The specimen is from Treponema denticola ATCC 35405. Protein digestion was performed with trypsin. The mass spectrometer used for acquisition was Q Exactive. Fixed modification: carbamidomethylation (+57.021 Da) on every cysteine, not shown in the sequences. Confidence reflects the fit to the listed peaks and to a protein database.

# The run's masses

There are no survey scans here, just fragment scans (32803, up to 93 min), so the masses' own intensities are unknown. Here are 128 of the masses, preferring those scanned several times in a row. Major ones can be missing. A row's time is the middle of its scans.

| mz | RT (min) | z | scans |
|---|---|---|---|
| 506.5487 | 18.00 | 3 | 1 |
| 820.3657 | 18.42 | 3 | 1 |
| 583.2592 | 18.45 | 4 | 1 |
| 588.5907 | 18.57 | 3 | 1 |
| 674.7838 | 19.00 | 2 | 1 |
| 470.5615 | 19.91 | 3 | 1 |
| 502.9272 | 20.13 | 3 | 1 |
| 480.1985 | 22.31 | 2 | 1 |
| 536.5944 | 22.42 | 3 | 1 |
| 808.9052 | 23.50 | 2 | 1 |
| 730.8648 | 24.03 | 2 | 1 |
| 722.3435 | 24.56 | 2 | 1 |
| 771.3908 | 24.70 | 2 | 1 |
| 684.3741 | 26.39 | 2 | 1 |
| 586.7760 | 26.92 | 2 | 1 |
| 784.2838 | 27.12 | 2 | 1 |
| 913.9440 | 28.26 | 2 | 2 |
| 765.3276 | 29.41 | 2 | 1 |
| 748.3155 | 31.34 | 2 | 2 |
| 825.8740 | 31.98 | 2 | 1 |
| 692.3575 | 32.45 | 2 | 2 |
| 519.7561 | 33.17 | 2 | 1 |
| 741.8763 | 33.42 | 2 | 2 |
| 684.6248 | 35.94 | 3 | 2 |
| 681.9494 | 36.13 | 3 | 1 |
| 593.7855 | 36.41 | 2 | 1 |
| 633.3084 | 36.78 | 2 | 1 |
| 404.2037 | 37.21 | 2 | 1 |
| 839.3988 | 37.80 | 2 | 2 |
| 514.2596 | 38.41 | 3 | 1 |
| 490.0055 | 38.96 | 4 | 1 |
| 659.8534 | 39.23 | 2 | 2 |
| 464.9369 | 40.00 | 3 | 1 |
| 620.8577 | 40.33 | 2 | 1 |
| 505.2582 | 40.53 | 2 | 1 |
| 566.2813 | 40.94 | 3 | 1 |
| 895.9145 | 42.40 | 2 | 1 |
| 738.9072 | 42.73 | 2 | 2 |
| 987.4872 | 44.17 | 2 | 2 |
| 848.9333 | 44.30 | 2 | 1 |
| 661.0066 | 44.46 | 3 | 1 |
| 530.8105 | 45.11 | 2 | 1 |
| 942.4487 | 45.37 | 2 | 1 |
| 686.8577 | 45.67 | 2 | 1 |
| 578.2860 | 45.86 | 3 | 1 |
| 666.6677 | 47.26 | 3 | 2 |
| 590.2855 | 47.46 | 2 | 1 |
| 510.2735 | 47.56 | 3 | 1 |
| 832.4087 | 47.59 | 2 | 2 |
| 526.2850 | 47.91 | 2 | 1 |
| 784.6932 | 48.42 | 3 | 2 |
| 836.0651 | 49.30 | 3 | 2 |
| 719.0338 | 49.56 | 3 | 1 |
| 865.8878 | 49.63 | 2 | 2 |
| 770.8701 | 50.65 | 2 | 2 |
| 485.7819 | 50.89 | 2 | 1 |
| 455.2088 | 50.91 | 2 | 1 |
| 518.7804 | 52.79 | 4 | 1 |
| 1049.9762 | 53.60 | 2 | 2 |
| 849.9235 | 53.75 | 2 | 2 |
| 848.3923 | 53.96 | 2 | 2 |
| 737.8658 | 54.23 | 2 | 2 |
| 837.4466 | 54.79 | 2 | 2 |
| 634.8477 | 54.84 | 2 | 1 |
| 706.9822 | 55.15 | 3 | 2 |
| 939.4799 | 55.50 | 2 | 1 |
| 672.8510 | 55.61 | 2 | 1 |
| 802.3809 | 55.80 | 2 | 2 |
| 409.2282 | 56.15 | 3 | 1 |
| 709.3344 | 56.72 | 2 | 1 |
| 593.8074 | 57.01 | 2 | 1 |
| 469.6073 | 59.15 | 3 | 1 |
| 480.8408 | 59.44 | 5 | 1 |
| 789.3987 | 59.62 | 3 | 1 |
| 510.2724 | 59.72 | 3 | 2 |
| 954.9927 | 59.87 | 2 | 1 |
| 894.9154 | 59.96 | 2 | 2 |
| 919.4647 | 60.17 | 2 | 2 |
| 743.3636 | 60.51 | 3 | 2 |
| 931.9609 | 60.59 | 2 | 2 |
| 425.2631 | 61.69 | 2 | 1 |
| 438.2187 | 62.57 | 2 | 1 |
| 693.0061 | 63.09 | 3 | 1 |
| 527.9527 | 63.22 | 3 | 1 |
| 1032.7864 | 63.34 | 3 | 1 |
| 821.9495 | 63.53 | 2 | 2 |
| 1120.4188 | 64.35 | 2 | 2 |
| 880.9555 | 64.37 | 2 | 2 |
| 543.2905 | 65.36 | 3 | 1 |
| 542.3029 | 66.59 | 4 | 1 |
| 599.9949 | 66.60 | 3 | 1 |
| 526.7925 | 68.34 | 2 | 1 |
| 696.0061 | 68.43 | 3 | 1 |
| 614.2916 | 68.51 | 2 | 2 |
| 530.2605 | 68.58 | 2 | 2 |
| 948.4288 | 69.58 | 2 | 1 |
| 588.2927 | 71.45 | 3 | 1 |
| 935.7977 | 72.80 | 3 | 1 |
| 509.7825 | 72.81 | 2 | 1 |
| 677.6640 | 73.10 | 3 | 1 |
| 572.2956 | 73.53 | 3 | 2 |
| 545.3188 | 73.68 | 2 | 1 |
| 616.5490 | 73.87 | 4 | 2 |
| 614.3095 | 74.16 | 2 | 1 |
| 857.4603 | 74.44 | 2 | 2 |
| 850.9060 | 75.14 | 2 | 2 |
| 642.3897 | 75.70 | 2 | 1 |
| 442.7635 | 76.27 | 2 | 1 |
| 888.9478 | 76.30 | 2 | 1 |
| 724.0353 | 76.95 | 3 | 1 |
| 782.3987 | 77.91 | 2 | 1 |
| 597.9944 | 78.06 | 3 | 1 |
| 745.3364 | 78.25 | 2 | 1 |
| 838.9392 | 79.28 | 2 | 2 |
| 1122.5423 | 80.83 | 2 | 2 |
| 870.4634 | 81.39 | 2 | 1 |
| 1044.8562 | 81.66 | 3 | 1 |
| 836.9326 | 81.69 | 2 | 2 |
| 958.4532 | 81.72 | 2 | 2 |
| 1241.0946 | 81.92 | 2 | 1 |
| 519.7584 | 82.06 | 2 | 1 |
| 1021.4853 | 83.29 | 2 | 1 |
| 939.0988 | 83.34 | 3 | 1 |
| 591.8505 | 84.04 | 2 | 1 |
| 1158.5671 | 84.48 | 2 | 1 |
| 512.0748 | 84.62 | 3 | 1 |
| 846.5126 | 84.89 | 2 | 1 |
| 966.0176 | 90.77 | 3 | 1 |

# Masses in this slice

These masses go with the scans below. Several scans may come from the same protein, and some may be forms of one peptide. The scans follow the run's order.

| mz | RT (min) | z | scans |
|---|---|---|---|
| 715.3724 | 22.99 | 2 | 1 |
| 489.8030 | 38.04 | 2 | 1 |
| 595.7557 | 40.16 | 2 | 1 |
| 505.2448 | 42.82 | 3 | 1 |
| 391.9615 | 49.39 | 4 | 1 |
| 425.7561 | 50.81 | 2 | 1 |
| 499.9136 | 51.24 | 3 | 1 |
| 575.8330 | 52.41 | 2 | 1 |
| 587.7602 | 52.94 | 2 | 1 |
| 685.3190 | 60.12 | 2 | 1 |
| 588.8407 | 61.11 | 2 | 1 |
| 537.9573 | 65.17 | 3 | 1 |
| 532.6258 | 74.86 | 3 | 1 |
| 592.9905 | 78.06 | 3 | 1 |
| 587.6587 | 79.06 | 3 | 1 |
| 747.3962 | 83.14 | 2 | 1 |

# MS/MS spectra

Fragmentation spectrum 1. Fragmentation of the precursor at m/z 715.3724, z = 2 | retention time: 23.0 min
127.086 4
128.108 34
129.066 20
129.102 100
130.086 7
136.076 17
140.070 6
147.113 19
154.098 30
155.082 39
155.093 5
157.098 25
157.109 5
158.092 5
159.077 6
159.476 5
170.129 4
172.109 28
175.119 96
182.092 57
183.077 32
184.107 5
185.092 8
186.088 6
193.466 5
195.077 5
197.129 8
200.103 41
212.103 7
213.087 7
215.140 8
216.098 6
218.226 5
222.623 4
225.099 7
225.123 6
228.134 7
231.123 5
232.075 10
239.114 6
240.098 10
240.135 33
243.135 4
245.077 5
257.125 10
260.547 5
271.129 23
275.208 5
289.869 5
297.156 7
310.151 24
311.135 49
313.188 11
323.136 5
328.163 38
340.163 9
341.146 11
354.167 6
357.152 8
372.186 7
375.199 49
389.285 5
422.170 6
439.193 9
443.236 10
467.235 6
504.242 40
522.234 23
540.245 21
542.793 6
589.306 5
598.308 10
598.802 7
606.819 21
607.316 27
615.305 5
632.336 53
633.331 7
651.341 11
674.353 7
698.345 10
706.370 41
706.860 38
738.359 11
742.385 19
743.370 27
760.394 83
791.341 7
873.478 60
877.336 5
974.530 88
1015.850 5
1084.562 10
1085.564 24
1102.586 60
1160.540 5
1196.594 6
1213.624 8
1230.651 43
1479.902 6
Peptide: QAQQTIQKEAER (0.99)
Assigned peaks:
ion	m/z
y1	175.119
y3	375.199
y4	504.242
y5	632.336
y6	760.394
y7	873.478
y8	974.530
y9	1102.586
y10	1230.651
y11++	651.341
b2	200.103
b3	328.163
y1-H2O	157.109
y1-NH3	158.092
y5-NH3	615.305
y6-H2O	742.385
y6-NH3	743.370
y6-NH3++	372.186
y9-NH3	1085.564
y9-H2O++	542.793
y10-NH3	1213.624
y10-H2O++	606.819
y10-NH3++	607.316
b2-H2O	182.092
b2-NH3	183.077
b3-H2O	310.151
b3-NH3	311.135
b4-NH3	439.193
b5-NH3	540.245
a2	172.109
precursor-H2O++	706.370
precursor-NH3++	706.860
internal-TI-H2O	197.129
internal-TI	215.140
internal-QQ	257.125

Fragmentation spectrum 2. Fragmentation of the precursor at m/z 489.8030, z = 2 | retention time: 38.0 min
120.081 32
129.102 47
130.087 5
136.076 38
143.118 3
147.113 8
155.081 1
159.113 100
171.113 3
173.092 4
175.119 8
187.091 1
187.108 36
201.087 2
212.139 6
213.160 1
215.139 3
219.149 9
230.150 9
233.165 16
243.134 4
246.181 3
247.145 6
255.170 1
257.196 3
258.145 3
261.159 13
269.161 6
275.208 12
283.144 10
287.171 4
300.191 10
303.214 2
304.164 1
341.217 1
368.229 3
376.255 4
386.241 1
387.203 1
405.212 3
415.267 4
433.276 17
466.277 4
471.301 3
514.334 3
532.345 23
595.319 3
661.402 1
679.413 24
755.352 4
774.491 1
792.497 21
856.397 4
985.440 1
Peptide: SVLFVGTKK (0.99)
Assigned peaks:
ion	m/z
y1	147.113
y2	275.208
y3	376.255
y4	433.276
y5	532.345
y6	679.413
y7	792.497
b2	187.108
b3	300.191
y1-H2O	129.102
y1-NH3	130.087
y2-H2O	257.196
y4-H2O	415.267
y5-H2O	514.334
y6-H2O	661.402
y7-H2O	774.491
a2	159.113
internal-TK-H2O	212.139
internal-VL	213.160
internal-FV-CO	219.149
internal-TK	230.150
internal-LF-CO	233.165
internal-FV	247.145
internal-VGT	258.145
internal-LF	261.159
internal-GTK-H2O	269.161
internal-GTK	287.171
internal-FVG	304.164
internal-VGTK	386.241
internal-FVGT	405.212
immonium F	120.081

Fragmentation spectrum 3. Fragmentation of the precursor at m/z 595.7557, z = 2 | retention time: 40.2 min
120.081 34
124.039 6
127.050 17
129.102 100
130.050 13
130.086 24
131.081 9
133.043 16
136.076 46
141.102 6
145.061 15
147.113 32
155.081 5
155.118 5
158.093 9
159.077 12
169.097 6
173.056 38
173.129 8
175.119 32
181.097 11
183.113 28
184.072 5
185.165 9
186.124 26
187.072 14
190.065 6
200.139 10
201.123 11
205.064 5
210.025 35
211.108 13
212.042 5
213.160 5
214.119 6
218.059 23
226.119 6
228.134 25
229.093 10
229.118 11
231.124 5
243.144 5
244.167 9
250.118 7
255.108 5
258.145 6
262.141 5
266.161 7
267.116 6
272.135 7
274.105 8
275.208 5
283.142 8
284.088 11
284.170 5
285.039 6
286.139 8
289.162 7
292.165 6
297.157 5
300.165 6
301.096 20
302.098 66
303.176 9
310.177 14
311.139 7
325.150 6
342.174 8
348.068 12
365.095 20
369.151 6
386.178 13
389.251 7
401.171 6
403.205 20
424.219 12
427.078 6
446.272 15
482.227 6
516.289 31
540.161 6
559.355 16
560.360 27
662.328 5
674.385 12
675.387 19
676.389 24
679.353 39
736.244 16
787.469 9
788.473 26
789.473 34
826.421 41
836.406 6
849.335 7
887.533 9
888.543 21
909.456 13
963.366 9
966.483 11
Peptide: CGM[Oxidation]FYINNR (0.99)
Assigned peaks:
ion	m/z
y1	175.119
y2	289.162
y3	403.205
y4	516.289
y5	679.353
y6	826.421
b2	218.059
b3	365.095
y1-NH3	158.093
y2-NH3	272.135
y3-NH3	386.178
y5-NH3	662.328
y7-CH4SO	909.456
y8-CH4SO	966.483
b3-CH4SO	301.096
a1	133.043
a2	190.065
immonium F	120.081
immonium Y	136.076
Likely also present: DGEVLDLGGGKK, charge 2, m/z 594.32; its peaks: y1 147.113, b2 173.056, y2 275.208, b3 302.098, y4 389.251, y5 446.272, y6 559.355, y7 674.385, y8 787.469

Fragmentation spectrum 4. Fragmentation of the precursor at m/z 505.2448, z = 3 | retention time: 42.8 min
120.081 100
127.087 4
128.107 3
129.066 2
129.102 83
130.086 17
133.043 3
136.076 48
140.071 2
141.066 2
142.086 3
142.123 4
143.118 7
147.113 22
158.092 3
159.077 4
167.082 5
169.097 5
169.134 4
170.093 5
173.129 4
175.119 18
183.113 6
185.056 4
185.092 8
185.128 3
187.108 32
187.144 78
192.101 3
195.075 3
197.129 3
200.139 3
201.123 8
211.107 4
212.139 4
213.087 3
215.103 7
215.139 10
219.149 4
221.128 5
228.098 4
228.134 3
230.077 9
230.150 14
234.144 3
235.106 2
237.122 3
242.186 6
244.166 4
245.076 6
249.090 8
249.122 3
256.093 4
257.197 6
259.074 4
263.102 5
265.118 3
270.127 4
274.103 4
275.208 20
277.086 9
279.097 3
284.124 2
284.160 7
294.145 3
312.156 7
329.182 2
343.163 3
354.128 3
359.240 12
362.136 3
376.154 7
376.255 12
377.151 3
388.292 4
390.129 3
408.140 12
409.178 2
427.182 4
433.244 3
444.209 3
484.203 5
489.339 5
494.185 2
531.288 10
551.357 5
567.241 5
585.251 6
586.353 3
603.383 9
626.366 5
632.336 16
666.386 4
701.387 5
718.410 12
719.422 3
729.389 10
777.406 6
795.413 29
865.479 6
Peptide: M[Oxidation]EVDGTFDNLTKK (0.99)
Assigned peaks:
ion	m/z
y1	147.113
y2	275.208
y3	376.255
y4	489.339
y5	603.383
y6	718.410
y7	865.479
y7++	433.244
b2	277.086
b3	376.154
y1-H2O	129.102
y1-NH3	130.086
y2-H2O	257.197
y5-NH3	586.353
y6-NH3	701.387
b2-CH4SO	213.087
b2-H2O	259.074
b3-CH4SO	312.156
b4-CH4SO	427.182
b5-CH4SO	484.203
b6-CH4SO	585.251
a2	249.090
internal-DGT-H2O	256.093
internal-DGT	274.103
internal-NLT	329.182
internal-DNL	343.163
internal-DNLT	444.209
immonium F	120.081

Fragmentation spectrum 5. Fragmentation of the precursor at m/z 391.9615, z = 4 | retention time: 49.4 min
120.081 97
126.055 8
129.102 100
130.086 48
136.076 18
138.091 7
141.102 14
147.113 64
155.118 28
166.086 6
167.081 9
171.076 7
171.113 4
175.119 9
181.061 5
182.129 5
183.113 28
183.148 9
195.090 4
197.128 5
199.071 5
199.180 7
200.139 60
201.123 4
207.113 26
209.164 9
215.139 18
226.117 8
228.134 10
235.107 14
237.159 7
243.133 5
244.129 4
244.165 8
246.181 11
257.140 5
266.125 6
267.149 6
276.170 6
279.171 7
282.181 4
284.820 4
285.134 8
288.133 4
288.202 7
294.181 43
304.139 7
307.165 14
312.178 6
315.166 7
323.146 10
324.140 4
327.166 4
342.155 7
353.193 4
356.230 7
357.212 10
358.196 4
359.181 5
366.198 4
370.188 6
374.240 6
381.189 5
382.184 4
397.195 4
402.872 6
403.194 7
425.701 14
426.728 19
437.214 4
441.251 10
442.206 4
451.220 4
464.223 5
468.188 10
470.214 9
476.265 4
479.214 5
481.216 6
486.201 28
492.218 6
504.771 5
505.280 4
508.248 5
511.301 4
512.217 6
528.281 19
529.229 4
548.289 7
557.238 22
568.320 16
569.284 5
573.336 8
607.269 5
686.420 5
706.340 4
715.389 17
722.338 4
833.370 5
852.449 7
Peptide: NLLESGVHFGHQVK (0.99)
Assigned peaks:
ion	m/z
y1	147.113
y2	246.181
y3	374.240
y4	511.301
y5	568.320
y6	715.389
y6++	358.196
y7	852.449
y7++	426.728
y7+++	284.820
y8++	476.265
y9++	504.771
y10++	548.289
b2	228.134
y1-H2O	129.102
y1-NH3	130.086
y3-H2O	356.230
y3-NH3	357.212
a2	200.139
internal-SGV-H2O	226.117
internal-SGV	244.129
internal-GHQ	323.146
internal-HFG	342.155
internal-SGVH	381.189
internal-FGHQ	470.214
internal-HFGH	479.214
immonium F	120.081

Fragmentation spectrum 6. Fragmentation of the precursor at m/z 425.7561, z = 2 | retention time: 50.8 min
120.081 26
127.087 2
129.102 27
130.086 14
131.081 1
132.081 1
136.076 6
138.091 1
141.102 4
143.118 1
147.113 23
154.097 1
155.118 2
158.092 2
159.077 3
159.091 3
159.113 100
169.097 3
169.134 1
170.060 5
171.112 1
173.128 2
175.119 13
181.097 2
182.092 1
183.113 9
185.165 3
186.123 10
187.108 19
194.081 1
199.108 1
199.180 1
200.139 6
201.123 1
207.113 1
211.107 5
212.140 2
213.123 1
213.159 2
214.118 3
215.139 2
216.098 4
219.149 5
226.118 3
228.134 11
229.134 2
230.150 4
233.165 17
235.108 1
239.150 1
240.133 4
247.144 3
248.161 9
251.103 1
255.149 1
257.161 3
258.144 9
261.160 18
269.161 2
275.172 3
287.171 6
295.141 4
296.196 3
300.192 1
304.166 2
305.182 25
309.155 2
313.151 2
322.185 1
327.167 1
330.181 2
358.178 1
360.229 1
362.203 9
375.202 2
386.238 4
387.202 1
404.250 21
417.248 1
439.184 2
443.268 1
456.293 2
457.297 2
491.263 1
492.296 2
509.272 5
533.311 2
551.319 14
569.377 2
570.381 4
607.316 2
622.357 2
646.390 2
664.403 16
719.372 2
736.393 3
Against scan 2, this peptide measures about 128.09 Da lighter. Shared peaks include that scan's b2, b3 and y1. Shifted by that mass: scan 2's y3 to 248.161 (y2 here), y4 to 305.182 (y3 here), y5 to 404.250 (y4 here), y6 to 551.319 (y5 here), y7 to 664.403 (y6 here).
Peptide: SVLFVGTK (0.99)
Assigned peaks:
ion	m/z
y1	147.113
y2	248.161
y3	305.182
y4	404.250
y5	551.319
y6	664.403
b2	187.108
b3	300.192
y1-H2O	129.102
y1-NH3	130.086
y2-H2O	230.150
y3-H2O	287.171
y4-H2O	386.238
y5-H2O	533.311
y6-H2O	646.390
b2-H2O	169.097
a2	159.113
internal-GT-CO	131.081
internal-GT	159.077
internal-VL-CO	185.165
internal-VL	213.159
internal-FV-CO	219.149
internal-LF-CO	233.165
internal-VGT-H2O	240.133
internal-FV	247.144
internal-VGT	258.144
internal-LF	261.160
internal-FVG	304.166
internal-VLF	360.229
internal-LFVG	417.248
immonium F	120.081

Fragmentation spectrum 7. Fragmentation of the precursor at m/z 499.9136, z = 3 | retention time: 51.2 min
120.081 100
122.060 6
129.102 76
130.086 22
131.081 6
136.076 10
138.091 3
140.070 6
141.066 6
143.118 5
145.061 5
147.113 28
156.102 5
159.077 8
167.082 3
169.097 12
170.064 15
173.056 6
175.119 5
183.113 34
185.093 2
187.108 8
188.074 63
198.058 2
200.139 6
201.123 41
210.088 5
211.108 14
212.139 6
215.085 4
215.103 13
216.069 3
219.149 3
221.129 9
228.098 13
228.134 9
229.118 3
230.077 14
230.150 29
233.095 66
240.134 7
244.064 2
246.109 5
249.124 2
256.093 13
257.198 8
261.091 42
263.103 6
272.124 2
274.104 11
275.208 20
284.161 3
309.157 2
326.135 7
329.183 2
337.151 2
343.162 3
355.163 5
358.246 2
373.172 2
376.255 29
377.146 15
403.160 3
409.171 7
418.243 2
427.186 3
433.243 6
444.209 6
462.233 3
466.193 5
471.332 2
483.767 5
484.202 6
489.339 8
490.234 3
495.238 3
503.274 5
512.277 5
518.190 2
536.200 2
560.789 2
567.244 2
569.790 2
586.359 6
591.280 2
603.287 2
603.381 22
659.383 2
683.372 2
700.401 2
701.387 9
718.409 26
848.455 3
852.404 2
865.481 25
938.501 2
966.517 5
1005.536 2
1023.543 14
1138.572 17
Compared with scan 4, the neutral mass is about 15.99 Da lighter. Recurring here: that scan's y1, y2, y3, y4, y5, y6, y7 and y7++. Shifted by that mass: that scan's b2 to 261.091.
Peptide: MEVDGTFDNLTKK (0.99)
Assigned peaks:
ion	m/z
y1	147.113
y2	275.208
y3	376.255
y4	489.339
y5	603.381
y6	718.409
y7	865.481
y7++	433.243
y8	966.517
y8++	483.767
y9	1023.543
y9++	512.277
y10	1138.572
y10++	569.790
b2	261.091
y1-H2O	129.102
y1-NH3	130.086
y2-H2O	257.198
y3-H2O	358.246
y4-H2O	471.332
y5-NH3	586.359
y6-H2O	700.401
y6-NH3	701.387
y7-NH3	848.455
y9-H2O	1005.536
y9-H2O++	503.274
y10-H2O++	560.789
a2	233.095
internal-GT-CO	131.081
internal-GT-H2O	141.066
internal-DG-CO	145.061
internal-GT	159.077
internal-DG	173.056
internal-VD-CO	187.108
internal-NL-CO	200.139
internal-EV-CO	201.123
internal-EV-H2O	211.108
internal-TK-H2O	212.139
internal-VD	215.103
internal-TF-CO	221.129
internal-NL	228.134
internal-EV	229.118
internal-DN	230.077
internal-TK	230.150
internal-TF	249.124
internal-DGT-H2O	256.093
internal-FD	263.103
internal-VDG	272.124
internal-DGT	274.104
internal-NLT	329.183
internal-DNL	343.162
internal-VDGT	373.172
internal-FDN	377.146
internal-DNLT	444.209
immonium F	120.081

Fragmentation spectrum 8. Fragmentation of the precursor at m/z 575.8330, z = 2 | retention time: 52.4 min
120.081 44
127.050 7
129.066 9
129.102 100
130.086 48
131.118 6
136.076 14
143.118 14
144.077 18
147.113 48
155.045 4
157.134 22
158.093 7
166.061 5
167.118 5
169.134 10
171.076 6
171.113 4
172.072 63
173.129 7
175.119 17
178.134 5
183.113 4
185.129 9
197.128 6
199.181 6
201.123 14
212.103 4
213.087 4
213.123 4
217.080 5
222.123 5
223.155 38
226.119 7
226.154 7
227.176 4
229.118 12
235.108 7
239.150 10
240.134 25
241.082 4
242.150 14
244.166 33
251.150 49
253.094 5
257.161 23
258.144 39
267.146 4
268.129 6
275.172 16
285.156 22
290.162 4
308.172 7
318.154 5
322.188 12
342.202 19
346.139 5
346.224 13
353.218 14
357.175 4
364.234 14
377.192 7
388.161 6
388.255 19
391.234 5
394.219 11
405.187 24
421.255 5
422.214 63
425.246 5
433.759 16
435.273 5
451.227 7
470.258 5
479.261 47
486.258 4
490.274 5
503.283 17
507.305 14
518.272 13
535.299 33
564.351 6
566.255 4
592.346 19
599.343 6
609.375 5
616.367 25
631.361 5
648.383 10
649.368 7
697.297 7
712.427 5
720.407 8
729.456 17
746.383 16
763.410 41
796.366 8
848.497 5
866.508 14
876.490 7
Peptide: NGIHIIDLQK (0.99)
Assigned peaks:
ion	m/z
y1	147.113
y2	275.172
y3	388.255
y4	503.283
y5	616.367
y6	729.456
y7	866.508
y7++	433.759
b2	172.072
b3	285.156
b4	422.214
b5	535.299
b6	648.383
b7	763.410
b8	876.490
y1-H2O	129.102
y1-NH3	130.086
y2-NH3	258.144
y4-NH3	486.258
y5-NH3	599.343
y6-NH3	712.427
y7-H2O	848.497
y7-NH3++	425.246
b2-NH3	155.045
b3-H2O	267.146
b3-NH3	268.129
b4-NH3	405.187
b5-NH3	518.272
b6-NH3	631.361
b7-NH3	746.383
a2	144.077
a3	257.161
a4	394.219
a5	507.305
internal-GI-CO	143.118
internal-GI	171.113
internal-II-CO	199.181
internal-ID-CO	201.123
internal-IH-CO	223.155
internal-II	227.176
internal-ID	229.118
internal-LQ	242.150
internal-IH	251.150
internal-GIH	308.172
internal-IID	342.202
internal-DLQ	357.175
internal-IHI	364.234
internal-GIHI	421.255
internal-IDLQ	470.258
internal-HIID	479.261

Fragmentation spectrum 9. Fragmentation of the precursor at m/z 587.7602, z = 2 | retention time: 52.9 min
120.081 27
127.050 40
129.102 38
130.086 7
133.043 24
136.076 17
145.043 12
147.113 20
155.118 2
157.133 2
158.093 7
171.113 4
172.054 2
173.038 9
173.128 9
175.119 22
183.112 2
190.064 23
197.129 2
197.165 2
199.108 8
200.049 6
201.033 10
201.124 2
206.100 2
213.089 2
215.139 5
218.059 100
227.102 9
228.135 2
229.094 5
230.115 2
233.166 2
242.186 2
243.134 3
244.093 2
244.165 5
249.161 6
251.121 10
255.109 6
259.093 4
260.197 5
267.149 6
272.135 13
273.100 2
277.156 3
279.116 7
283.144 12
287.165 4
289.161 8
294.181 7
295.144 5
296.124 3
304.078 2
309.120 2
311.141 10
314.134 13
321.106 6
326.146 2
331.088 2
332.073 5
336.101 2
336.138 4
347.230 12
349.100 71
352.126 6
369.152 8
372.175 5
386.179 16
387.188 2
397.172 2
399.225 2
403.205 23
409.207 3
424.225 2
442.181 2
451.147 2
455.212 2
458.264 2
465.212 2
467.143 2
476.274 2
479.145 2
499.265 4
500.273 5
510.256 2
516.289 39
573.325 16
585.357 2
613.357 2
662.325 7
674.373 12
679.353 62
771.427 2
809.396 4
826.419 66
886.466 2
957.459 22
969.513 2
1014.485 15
Compared with scan 3, this peptide measures about 15.99 Da lighter. The peaks in common include that scan's b2, y1, y2, y3, y4, y5 and y6. Moved by the same mass: scan 3's b3 to 349.100.
Peptide: CGMFYINNR (0.99)
Assigned peaks:
ion	m/z
y1	175.119
y2	289.161
y3	403.205
y4	516.289
y5	679.353
y6	826.419
y7	957.459
y8	1014.485
b2	218.059
b3	349.100
y1-NH3	158.093
y2-NH3	272.135
y3-NH3	386.179
y4-NH3	499.265
y5-NH3	662.325
y6-NH3	809.396
b2-H2O	200.049
b3-H2O	331.088
a1	133.043
a2	190.064
a3	321.106
internal-IN	228.135
internal-NN	229.094
internal-YI-CO	249.161
internal-MF-CO	251.121
internal-YI	277.156
internal-MF	279.116
internal-FY-CO	283.144
internal-FY	311.141
internal-GMF	336.138
internal-FYI	424.225
internal-MFY	442.181
immonium F	120.081
immonium Y	136.076
Likely also present: KLEELTGNTVTPESLK, charge 3, m/z 586.99; its peaks: y1 147.113, b2 242.186, y2 260.197, y3 347.230, y4 476.274, b4 500.273, y5 573.325, b5 613.357, y6 674.373, b7 771.427

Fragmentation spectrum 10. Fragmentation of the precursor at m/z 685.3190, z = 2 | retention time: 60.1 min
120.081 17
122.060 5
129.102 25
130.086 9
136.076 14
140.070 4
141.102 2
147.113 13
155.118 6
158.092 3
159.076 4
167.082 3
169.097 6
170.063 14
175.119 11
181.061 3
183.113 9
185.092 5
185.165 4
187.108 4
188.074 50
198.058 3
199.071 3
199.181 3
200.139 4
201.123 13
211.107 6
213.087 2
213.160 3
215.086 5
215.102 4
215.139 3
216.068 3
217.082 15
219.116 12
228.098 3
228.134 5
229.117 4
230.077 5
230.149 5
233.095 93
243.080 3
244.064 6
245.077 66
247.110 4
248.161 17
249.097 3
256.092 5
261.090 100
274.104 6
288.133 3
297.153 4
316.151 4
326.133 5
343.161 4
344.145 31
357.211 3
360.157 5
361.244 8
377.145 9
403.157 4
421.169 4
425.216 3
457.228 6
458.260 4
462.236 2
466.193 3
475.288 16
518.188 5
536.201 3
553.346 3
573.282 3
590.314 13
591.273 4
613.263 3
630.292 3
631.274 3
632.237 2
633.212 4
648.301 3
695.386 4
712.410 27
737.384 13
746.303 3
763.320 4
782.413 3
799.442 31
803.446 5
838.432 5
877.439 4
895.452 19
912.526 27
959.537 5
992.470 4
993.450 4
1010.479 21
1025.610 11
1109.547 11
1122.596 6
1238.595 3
Against scan 7, this peptide measures about 128.10 Da lighter. The peaks in common include scan 7's b2 and y1. Moved by the same mass: that scan's y3 to 248.161 (y2 here), y4 to 361.244 (y3 here), y5 to 475.288 (y4 here), y6 to 590.314 (y5 here), y7 to 737.384 (y6 here).
Peptide: MEVDGTFDNLTK (0.99)
Assigned peaks:
ion	m/z
y1	147.113
y2	248.161
y3	361.244
y4	475.288
y5	590.314
y6	737.384
y7	838.432
y8	895.452
y9	1010.479
y10	1109.547
y11	1238.595
b2	261.090
b3	360.157
y1-H2O	129.102
y1-NH3	130.086
y2-H2O	230.149
y4-NH3	458.260
y5-NH3	573.282
y8-H2O	877.439
y9-H2O	992.470
y9-NH3	993.450
b2-H2O	243.080
a2	233.095
internal-DGT-H2O	256.092
internal-DGT	274.104
internal-EVD-H2O	326.133
internal-DNL	343.161
internal-EVD	344.145
internal-FDN	377.145
internal-DGTF	421.169
immonium F	120.081

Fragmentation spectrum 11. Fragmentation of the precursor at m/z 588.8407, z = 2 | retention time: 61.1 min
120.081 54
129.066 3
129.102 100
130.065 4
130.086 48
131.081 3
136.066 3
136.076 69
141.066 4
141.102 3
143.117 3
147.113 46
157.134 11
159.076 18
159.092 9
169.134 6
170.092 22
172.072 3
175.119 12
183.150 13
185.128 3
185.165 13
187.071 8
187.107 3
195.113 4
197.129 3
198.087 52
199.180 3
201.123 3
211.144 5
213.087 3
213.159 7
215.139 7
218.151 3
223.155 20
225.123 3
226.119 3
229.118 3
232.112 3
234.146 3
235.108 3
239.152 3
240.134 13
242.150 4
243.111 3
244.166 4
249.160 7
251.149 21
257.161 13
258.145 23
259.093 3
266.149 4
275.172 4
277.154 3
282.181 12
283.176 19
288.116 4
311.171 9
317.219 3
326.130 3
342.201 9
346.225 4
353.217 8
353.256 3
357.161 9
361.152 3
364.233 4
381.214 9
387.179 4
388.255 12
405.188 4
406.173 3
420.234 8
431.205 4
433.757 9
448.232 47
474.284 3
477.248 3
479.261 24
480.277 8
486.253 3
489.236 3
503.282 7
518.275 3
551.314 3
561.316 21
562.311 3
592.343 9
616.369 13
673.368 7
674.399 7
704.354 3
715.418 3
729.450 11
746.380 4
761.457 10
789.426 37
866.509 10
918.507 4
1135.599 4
Compared with scan 8, this peptide measures about 26.02 Da heavier. The peaks in common include that scan's y1, y2, y3, y4, y5, y6, y7 and y7++. Shifted by that mass: scan 8's b2 to 198.087, b3 to 311.171, b4 to 448.232, b5 to 561.316, b6 to 674.399.
Peptide: [Delta:H(2)C(2)]-NGIHIIDLQK (0.90)
Assigned peaks:
ion	m/z
y1	147.113
y2	275.172
y3	388.255
y4	503.282
y5	616.369
y6	729.450
y7	866.509
y7++	433.757
b1	141.066
b2	198.087
b3	311.171
b4	448.232
b5	561.316
b6	674.399
b7	789.426
y1-H2O	129.102
y1-NH3	130.086
y2-H2O	257.161
y2-NH3	258.145
y4-NH3	486.253
b4-NH3	431.205
a2	170.092
a3	283.176
a4	420.234
internal-IID	342.201
internal-IHI	364.233
internal-HIID	479.261

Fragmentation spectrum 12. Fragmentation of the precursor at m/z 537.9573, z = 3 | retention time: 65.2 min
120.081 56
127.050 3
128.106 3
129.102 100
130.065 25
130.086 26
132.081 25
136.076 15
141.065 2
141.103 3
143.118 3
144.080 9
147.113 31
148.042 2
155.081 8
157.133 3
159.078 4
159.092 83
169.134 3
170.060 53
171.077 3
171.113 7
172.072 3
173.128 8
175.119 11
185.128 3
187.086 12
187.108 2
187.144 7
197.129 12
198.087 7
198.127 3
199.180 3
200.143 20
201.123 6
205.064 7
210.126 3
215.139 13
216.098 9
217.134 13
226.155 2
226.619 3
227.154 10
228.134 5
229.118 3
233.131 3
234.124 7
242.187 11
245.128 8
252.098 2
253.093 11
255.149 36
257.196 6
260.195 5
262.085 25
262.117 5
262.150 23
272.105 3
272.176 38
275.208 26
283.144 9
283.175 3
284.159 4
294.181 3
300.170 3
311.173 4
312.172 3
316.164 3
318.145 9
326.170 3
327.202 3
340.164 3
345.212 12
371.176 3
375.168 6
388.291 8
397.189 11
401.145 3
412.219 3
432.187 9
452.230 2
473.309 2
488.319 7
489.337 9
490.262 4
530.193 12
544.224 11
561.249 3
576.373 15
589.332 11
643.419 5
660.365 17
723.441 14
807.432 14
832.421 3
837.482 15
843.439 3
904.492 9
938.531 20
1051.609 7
Peptide: WLGGM[Oxidation]LTNFSTIKK (0.99)
Assigned peaks:
ion	m/z
y1	147.113
y2	275.208
y3	388.291
y4	489.337
y5	576.373
y6	723.441
y7	837.482
y8	938.531
y9	1051.609
b2	300.170
b5	561.249
y1-H2O	129.102
y1-NH3	130.086
y2-H2O	257.196
a2	272.176
internal-LGG	228.134
internal-GGM[Oxidation]	262.085
internal-LGGM[Oxidation]	375.168
immonium F	120.081
immonium W	159.092

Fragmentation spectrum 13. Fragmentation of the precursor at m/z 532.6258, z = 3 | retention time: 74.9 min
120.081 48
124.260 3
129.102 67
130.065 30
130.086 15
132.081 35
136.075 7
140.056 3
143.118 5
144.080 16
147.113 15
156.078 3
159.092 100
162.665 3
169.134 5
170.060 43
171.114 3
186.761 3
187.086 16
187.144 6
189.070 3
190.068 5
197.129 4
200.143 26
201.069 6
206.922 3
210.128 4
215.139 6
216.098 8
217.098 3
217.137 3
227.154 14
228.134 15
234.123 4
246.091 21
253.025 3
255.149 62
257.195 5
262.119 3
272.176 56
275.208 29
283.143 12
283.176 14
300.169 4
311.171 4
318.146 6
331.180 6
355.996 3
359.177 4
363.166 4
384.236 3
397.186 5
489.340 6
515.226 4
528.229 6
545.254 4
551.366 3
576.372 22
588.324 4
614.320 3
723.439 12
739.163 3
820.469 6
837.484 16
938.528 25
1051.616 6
Compared with scan 12, this peptide measures about 15.99 Da lighter. Recurring here: scan 12's y1, y2, y4, y5, y6, y7, y8 and y9. Moved by the same mass: that scan's b5 to 545.254.
Peptide: WLGGMLTNFSTIKK (0.99)
Assigned peaks:
ion	m/z
y1	147.113
y2	275.208
y4	489.340
y5	576.372
y6	723.439
y7	837.484
y8	938.528
y9	1051.616
b2	300.169
b5	545.254
y1-H2O	129.102
y1-NH3	130.086
y2-H2O	257.195
a2	272.176
internal-LG-CO	143.118
internal-LG	171.114
internal-LT-CO	187.144
internal-GM	189.070
internal-LT-H2O	197.129
internal-LT	215.139
internal-TN	216.098
internal-LGG	228.134
internal-NF-CO	234.123
internal-GGM	246.091
internal-NF	262.119
internal-LGGM	359.177
internal-TNF	363.166
immonium F	120.081
immonium W	159.092

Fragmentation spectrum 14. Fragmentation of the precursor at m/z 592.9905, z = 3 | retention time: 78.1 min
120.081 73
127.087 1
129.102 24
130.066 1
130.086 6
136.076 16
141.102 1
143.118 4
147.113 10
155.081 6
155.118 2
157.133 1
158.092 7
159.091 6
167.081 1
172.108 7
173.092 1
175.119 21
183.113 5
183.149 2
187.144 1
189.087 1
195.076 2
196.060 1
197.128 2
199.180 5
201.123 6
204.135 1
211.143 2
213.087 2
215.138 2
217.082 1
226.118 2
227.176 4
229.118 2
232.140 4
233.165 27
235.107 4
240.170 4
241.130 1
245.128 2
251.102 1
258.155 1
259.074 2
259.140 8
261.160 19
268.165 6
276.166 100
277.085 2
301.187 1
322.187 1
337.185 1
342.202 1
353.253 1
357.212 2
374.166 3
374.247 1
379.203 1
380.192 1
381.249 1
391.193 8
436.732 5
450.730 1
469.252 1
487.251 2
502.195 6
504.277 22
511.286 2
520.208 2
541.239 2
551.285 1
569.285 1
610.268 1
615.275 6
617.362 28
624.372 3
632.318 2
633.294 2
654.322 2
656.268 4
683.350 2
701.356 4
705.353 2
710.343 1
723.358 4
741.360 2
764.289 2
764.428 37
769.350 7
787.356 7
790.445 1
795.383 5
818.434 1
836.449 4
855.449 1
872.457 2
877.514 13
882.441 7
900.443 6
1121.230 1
Peptide: EM[Oxidation]KDLPGILFIIDTR (0.99)
Assigned peaks:
ion	m/z
y1	175.119
y2	276.166
y3	391.193
y4	504.277
y5	617.362
y6	764.428
y7	877.514
b2	277.085
b4	520.208
b5	633.294
b8	900.443
b8++	450.730
y1-NH3	158.092
y2-H2O	258.155
y2-NH3	259.140
y3-NH3	374.166
y4-NH3	487.251
b2-CH4SO	213.087
b2-H2O	259.074
b4-H2O	502.195
b5-H2O	615.275
b7-H2O	769.350
b8-CH4SO	836.449
b8-H2O	882.441
a8	872.457
internal-PG-CO	127.087
internal-PG	155.081
internal-LP-CO	183.149
internal-DT-CO	189.087
internal-IL-CO	199.180
internal-DL-CO	201.123
internal-LP	211.143
internal-DT	217.082
internal-IL	227.176
internal-DL	229.118
internal-LF-CO	233.165
internal-LF	261.160
internal-LPG	268.165
internal-IID	342.202
internal-KDL	357.212
internal-LPGI	381.249
immonium F	120.081

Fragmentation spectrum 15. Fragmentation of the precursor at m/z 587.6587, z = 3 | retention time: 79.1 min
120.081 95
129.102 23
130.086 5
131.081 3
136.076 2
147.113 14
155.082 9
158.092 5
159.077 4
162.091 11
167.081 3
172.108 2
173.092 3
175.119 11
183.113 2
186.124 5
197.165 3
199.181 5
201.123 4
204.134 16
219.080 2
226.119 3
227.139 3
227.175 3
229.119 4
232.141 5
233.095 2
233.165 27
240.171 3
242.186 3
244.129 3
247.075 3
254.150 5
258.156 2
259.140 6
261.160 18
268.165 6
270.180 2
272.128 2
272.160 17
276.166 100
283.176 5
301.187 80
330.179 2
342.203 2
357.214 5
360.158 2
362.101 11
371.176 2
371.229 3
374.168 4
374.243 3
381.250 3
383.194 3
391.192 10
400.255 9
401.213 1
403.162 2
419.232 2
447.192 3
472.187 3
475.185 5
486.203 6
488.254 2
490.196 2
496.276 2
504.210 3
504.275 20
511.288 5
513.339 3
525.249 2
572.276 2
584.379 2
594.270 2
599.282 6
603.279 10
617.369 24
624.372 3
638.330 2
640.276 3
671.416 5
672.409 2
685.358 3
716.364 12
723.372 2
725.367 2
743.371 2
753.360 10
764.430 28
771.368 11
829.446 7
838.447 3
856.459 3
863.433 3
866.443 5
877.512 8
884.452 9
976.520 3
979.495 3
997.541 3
Against scan 14, this peptide measures about 16.00 Da lighter. The peaks in common include scan 14's y1, y2, y3, y4, y6 and y7. Moved by the same mass: that scan's b4 to 504.210, b8 to 884.452.
Peptide: EMKDLPGILFIIDTR (0.99)
Assigned peaks:
ion	m/z
y1	175.119
y2	276.166
y3	391.192
y4	504.275
y6	764.430
y7	877.512
b4	504.210
b7	771.368
b8	884.452
b9	997.541
y1-NH3	158.092
y2-H2O	258.156
y2-NH3	259.140
y3-NH3	374.168
y4-NH3++	244.129
b3-H2O	371.176
b4-H2O	486.203
b5-H2O	599.282
b7-H2O	753.360
b8-H2O	866.443
a2	233.095
a7	743.371
a8	856.459
internal-PG	155.082
internal-IL-CO	199.181
internal-DL-CO	201.123
internal-IL	227.175
internal-DL	229.119
internal-LF-CO	233.165
internal-LF	261.160
internal-LPG	268.165
internal-IID	342.203
internal-KDL	357.214
internal-ILF	374.243
internal-LPGI	381.250
internal-DLPG	383.194
internal-MKDL	488.254
immonium F	120.081

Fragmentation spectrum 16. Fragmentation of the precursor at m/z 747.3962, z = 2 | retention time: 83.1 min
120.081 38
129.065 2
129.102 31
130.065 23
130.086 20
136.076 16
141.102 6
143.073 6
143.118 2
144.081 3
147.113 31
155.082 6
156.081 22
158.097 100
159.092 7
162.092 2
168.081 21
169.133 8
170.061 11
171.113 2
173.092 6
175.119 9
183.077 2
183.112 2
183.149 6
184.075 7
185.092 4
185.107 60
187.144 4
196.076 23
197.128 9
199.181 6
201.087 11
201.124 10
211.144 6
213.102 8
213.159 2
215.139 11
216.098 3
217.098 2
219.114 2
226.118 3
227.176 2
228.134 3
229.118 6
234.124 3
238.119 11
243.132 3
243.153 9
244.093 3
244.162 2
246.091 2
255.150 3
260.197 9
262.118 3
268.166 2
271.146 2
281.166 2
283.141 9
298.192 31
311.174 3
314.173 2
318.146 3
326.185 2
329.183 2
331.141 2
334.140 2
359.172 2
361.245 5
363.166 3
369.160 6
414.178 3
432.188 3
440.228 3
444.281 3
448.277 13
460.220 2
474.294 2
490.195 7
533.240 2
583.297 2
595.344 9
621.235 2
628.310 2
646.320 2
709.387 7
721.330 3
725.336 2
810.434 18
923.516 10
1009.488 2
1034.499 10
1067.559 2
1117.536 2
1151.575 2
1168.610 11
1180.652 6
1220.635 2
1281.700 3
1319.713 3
Peptide: [Delta:H(2)C(2)]-WLGGMLTNFSTIK (0.90)
Assigned peaks:
ion	m/z
y1	147.113
y2	260.197
y3	361.245
y4	448.277
y5	595.344
y6	709.387
y7	810.434
y8	923.516
y11	1168.610
y12	1281.700
b1	213.102
b2	326.185
b4	440.228
y1-H2O	129.102
y1-NH3	130.086
y11-NH3	1151.575
a1	185.107
a2	298.192
internal-LGG	228.134
internal-GGM	246.091
internal-LTN-H2O	311.174
internal-LTN	329.183
internal-LGGM	359.172
internal-TNF	363.166
internal-MLTN	460.220
immonium F	120.081
immonium W	159.092

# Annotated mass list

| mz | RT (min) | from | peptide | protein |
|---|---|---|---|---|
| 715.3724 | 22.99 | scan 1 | QAQQTIQKEAER | rpsB |
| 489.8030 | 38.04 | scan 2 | SVLFVGTKK | rpsB |
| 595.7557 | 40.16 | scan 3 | CGM[Oxidation]FYINNR | rpsB |
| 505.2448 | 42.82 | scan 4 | M[Oxidation]EVDGTFDNLTKK | rpsB |
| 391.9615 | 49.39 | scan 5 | NLLESGVHFGHQVK | rpsB |
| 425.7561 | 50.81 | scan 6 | SVLFVGTK | rpsB |
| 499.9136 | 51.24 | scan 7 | MEVDGTFDNLTKK | rpsB |
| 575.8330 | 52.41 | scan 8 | NGIHIIDLQK | rpsB |
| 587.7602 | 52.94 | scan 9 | CGMFYINNR | rpsB |
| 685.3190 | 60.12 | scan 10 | MEVDGTFDNLTK | rpsB |
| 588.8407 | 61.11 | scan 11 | [Delta:H(2)C(2)]-NGIHIIDLQK | rpsB |
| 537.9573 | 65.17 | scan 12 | WLGGM[Oxidation]LTNFSTIKK | rpsB |
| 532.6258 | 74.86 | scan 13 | WLGGMLTNFSTIKK | rpsB |
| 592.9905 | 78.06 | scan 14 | EM[Oxidation]KDLPGILFIIDTR | rpsB |
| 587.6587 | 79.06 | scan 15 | EMKDLPGILFIIDTR | rpsB |
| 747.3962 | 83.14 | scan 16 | [Delta:H(2)C(2)]-WLGGMLTNFSTIK | rpsB |

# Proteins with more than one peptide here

- Scans 1, 2, 3, 4, 5, 6, 7, 8, 9, 10, 11, 12, 13, 14, 15 and 16: 11 peptides of Small ribosomal subunit protein uS2 (rpsB, Q73K75). These scans cover residues 8-21, 36-45, 66-109, 120-132 and 153-167 of its 291 residues.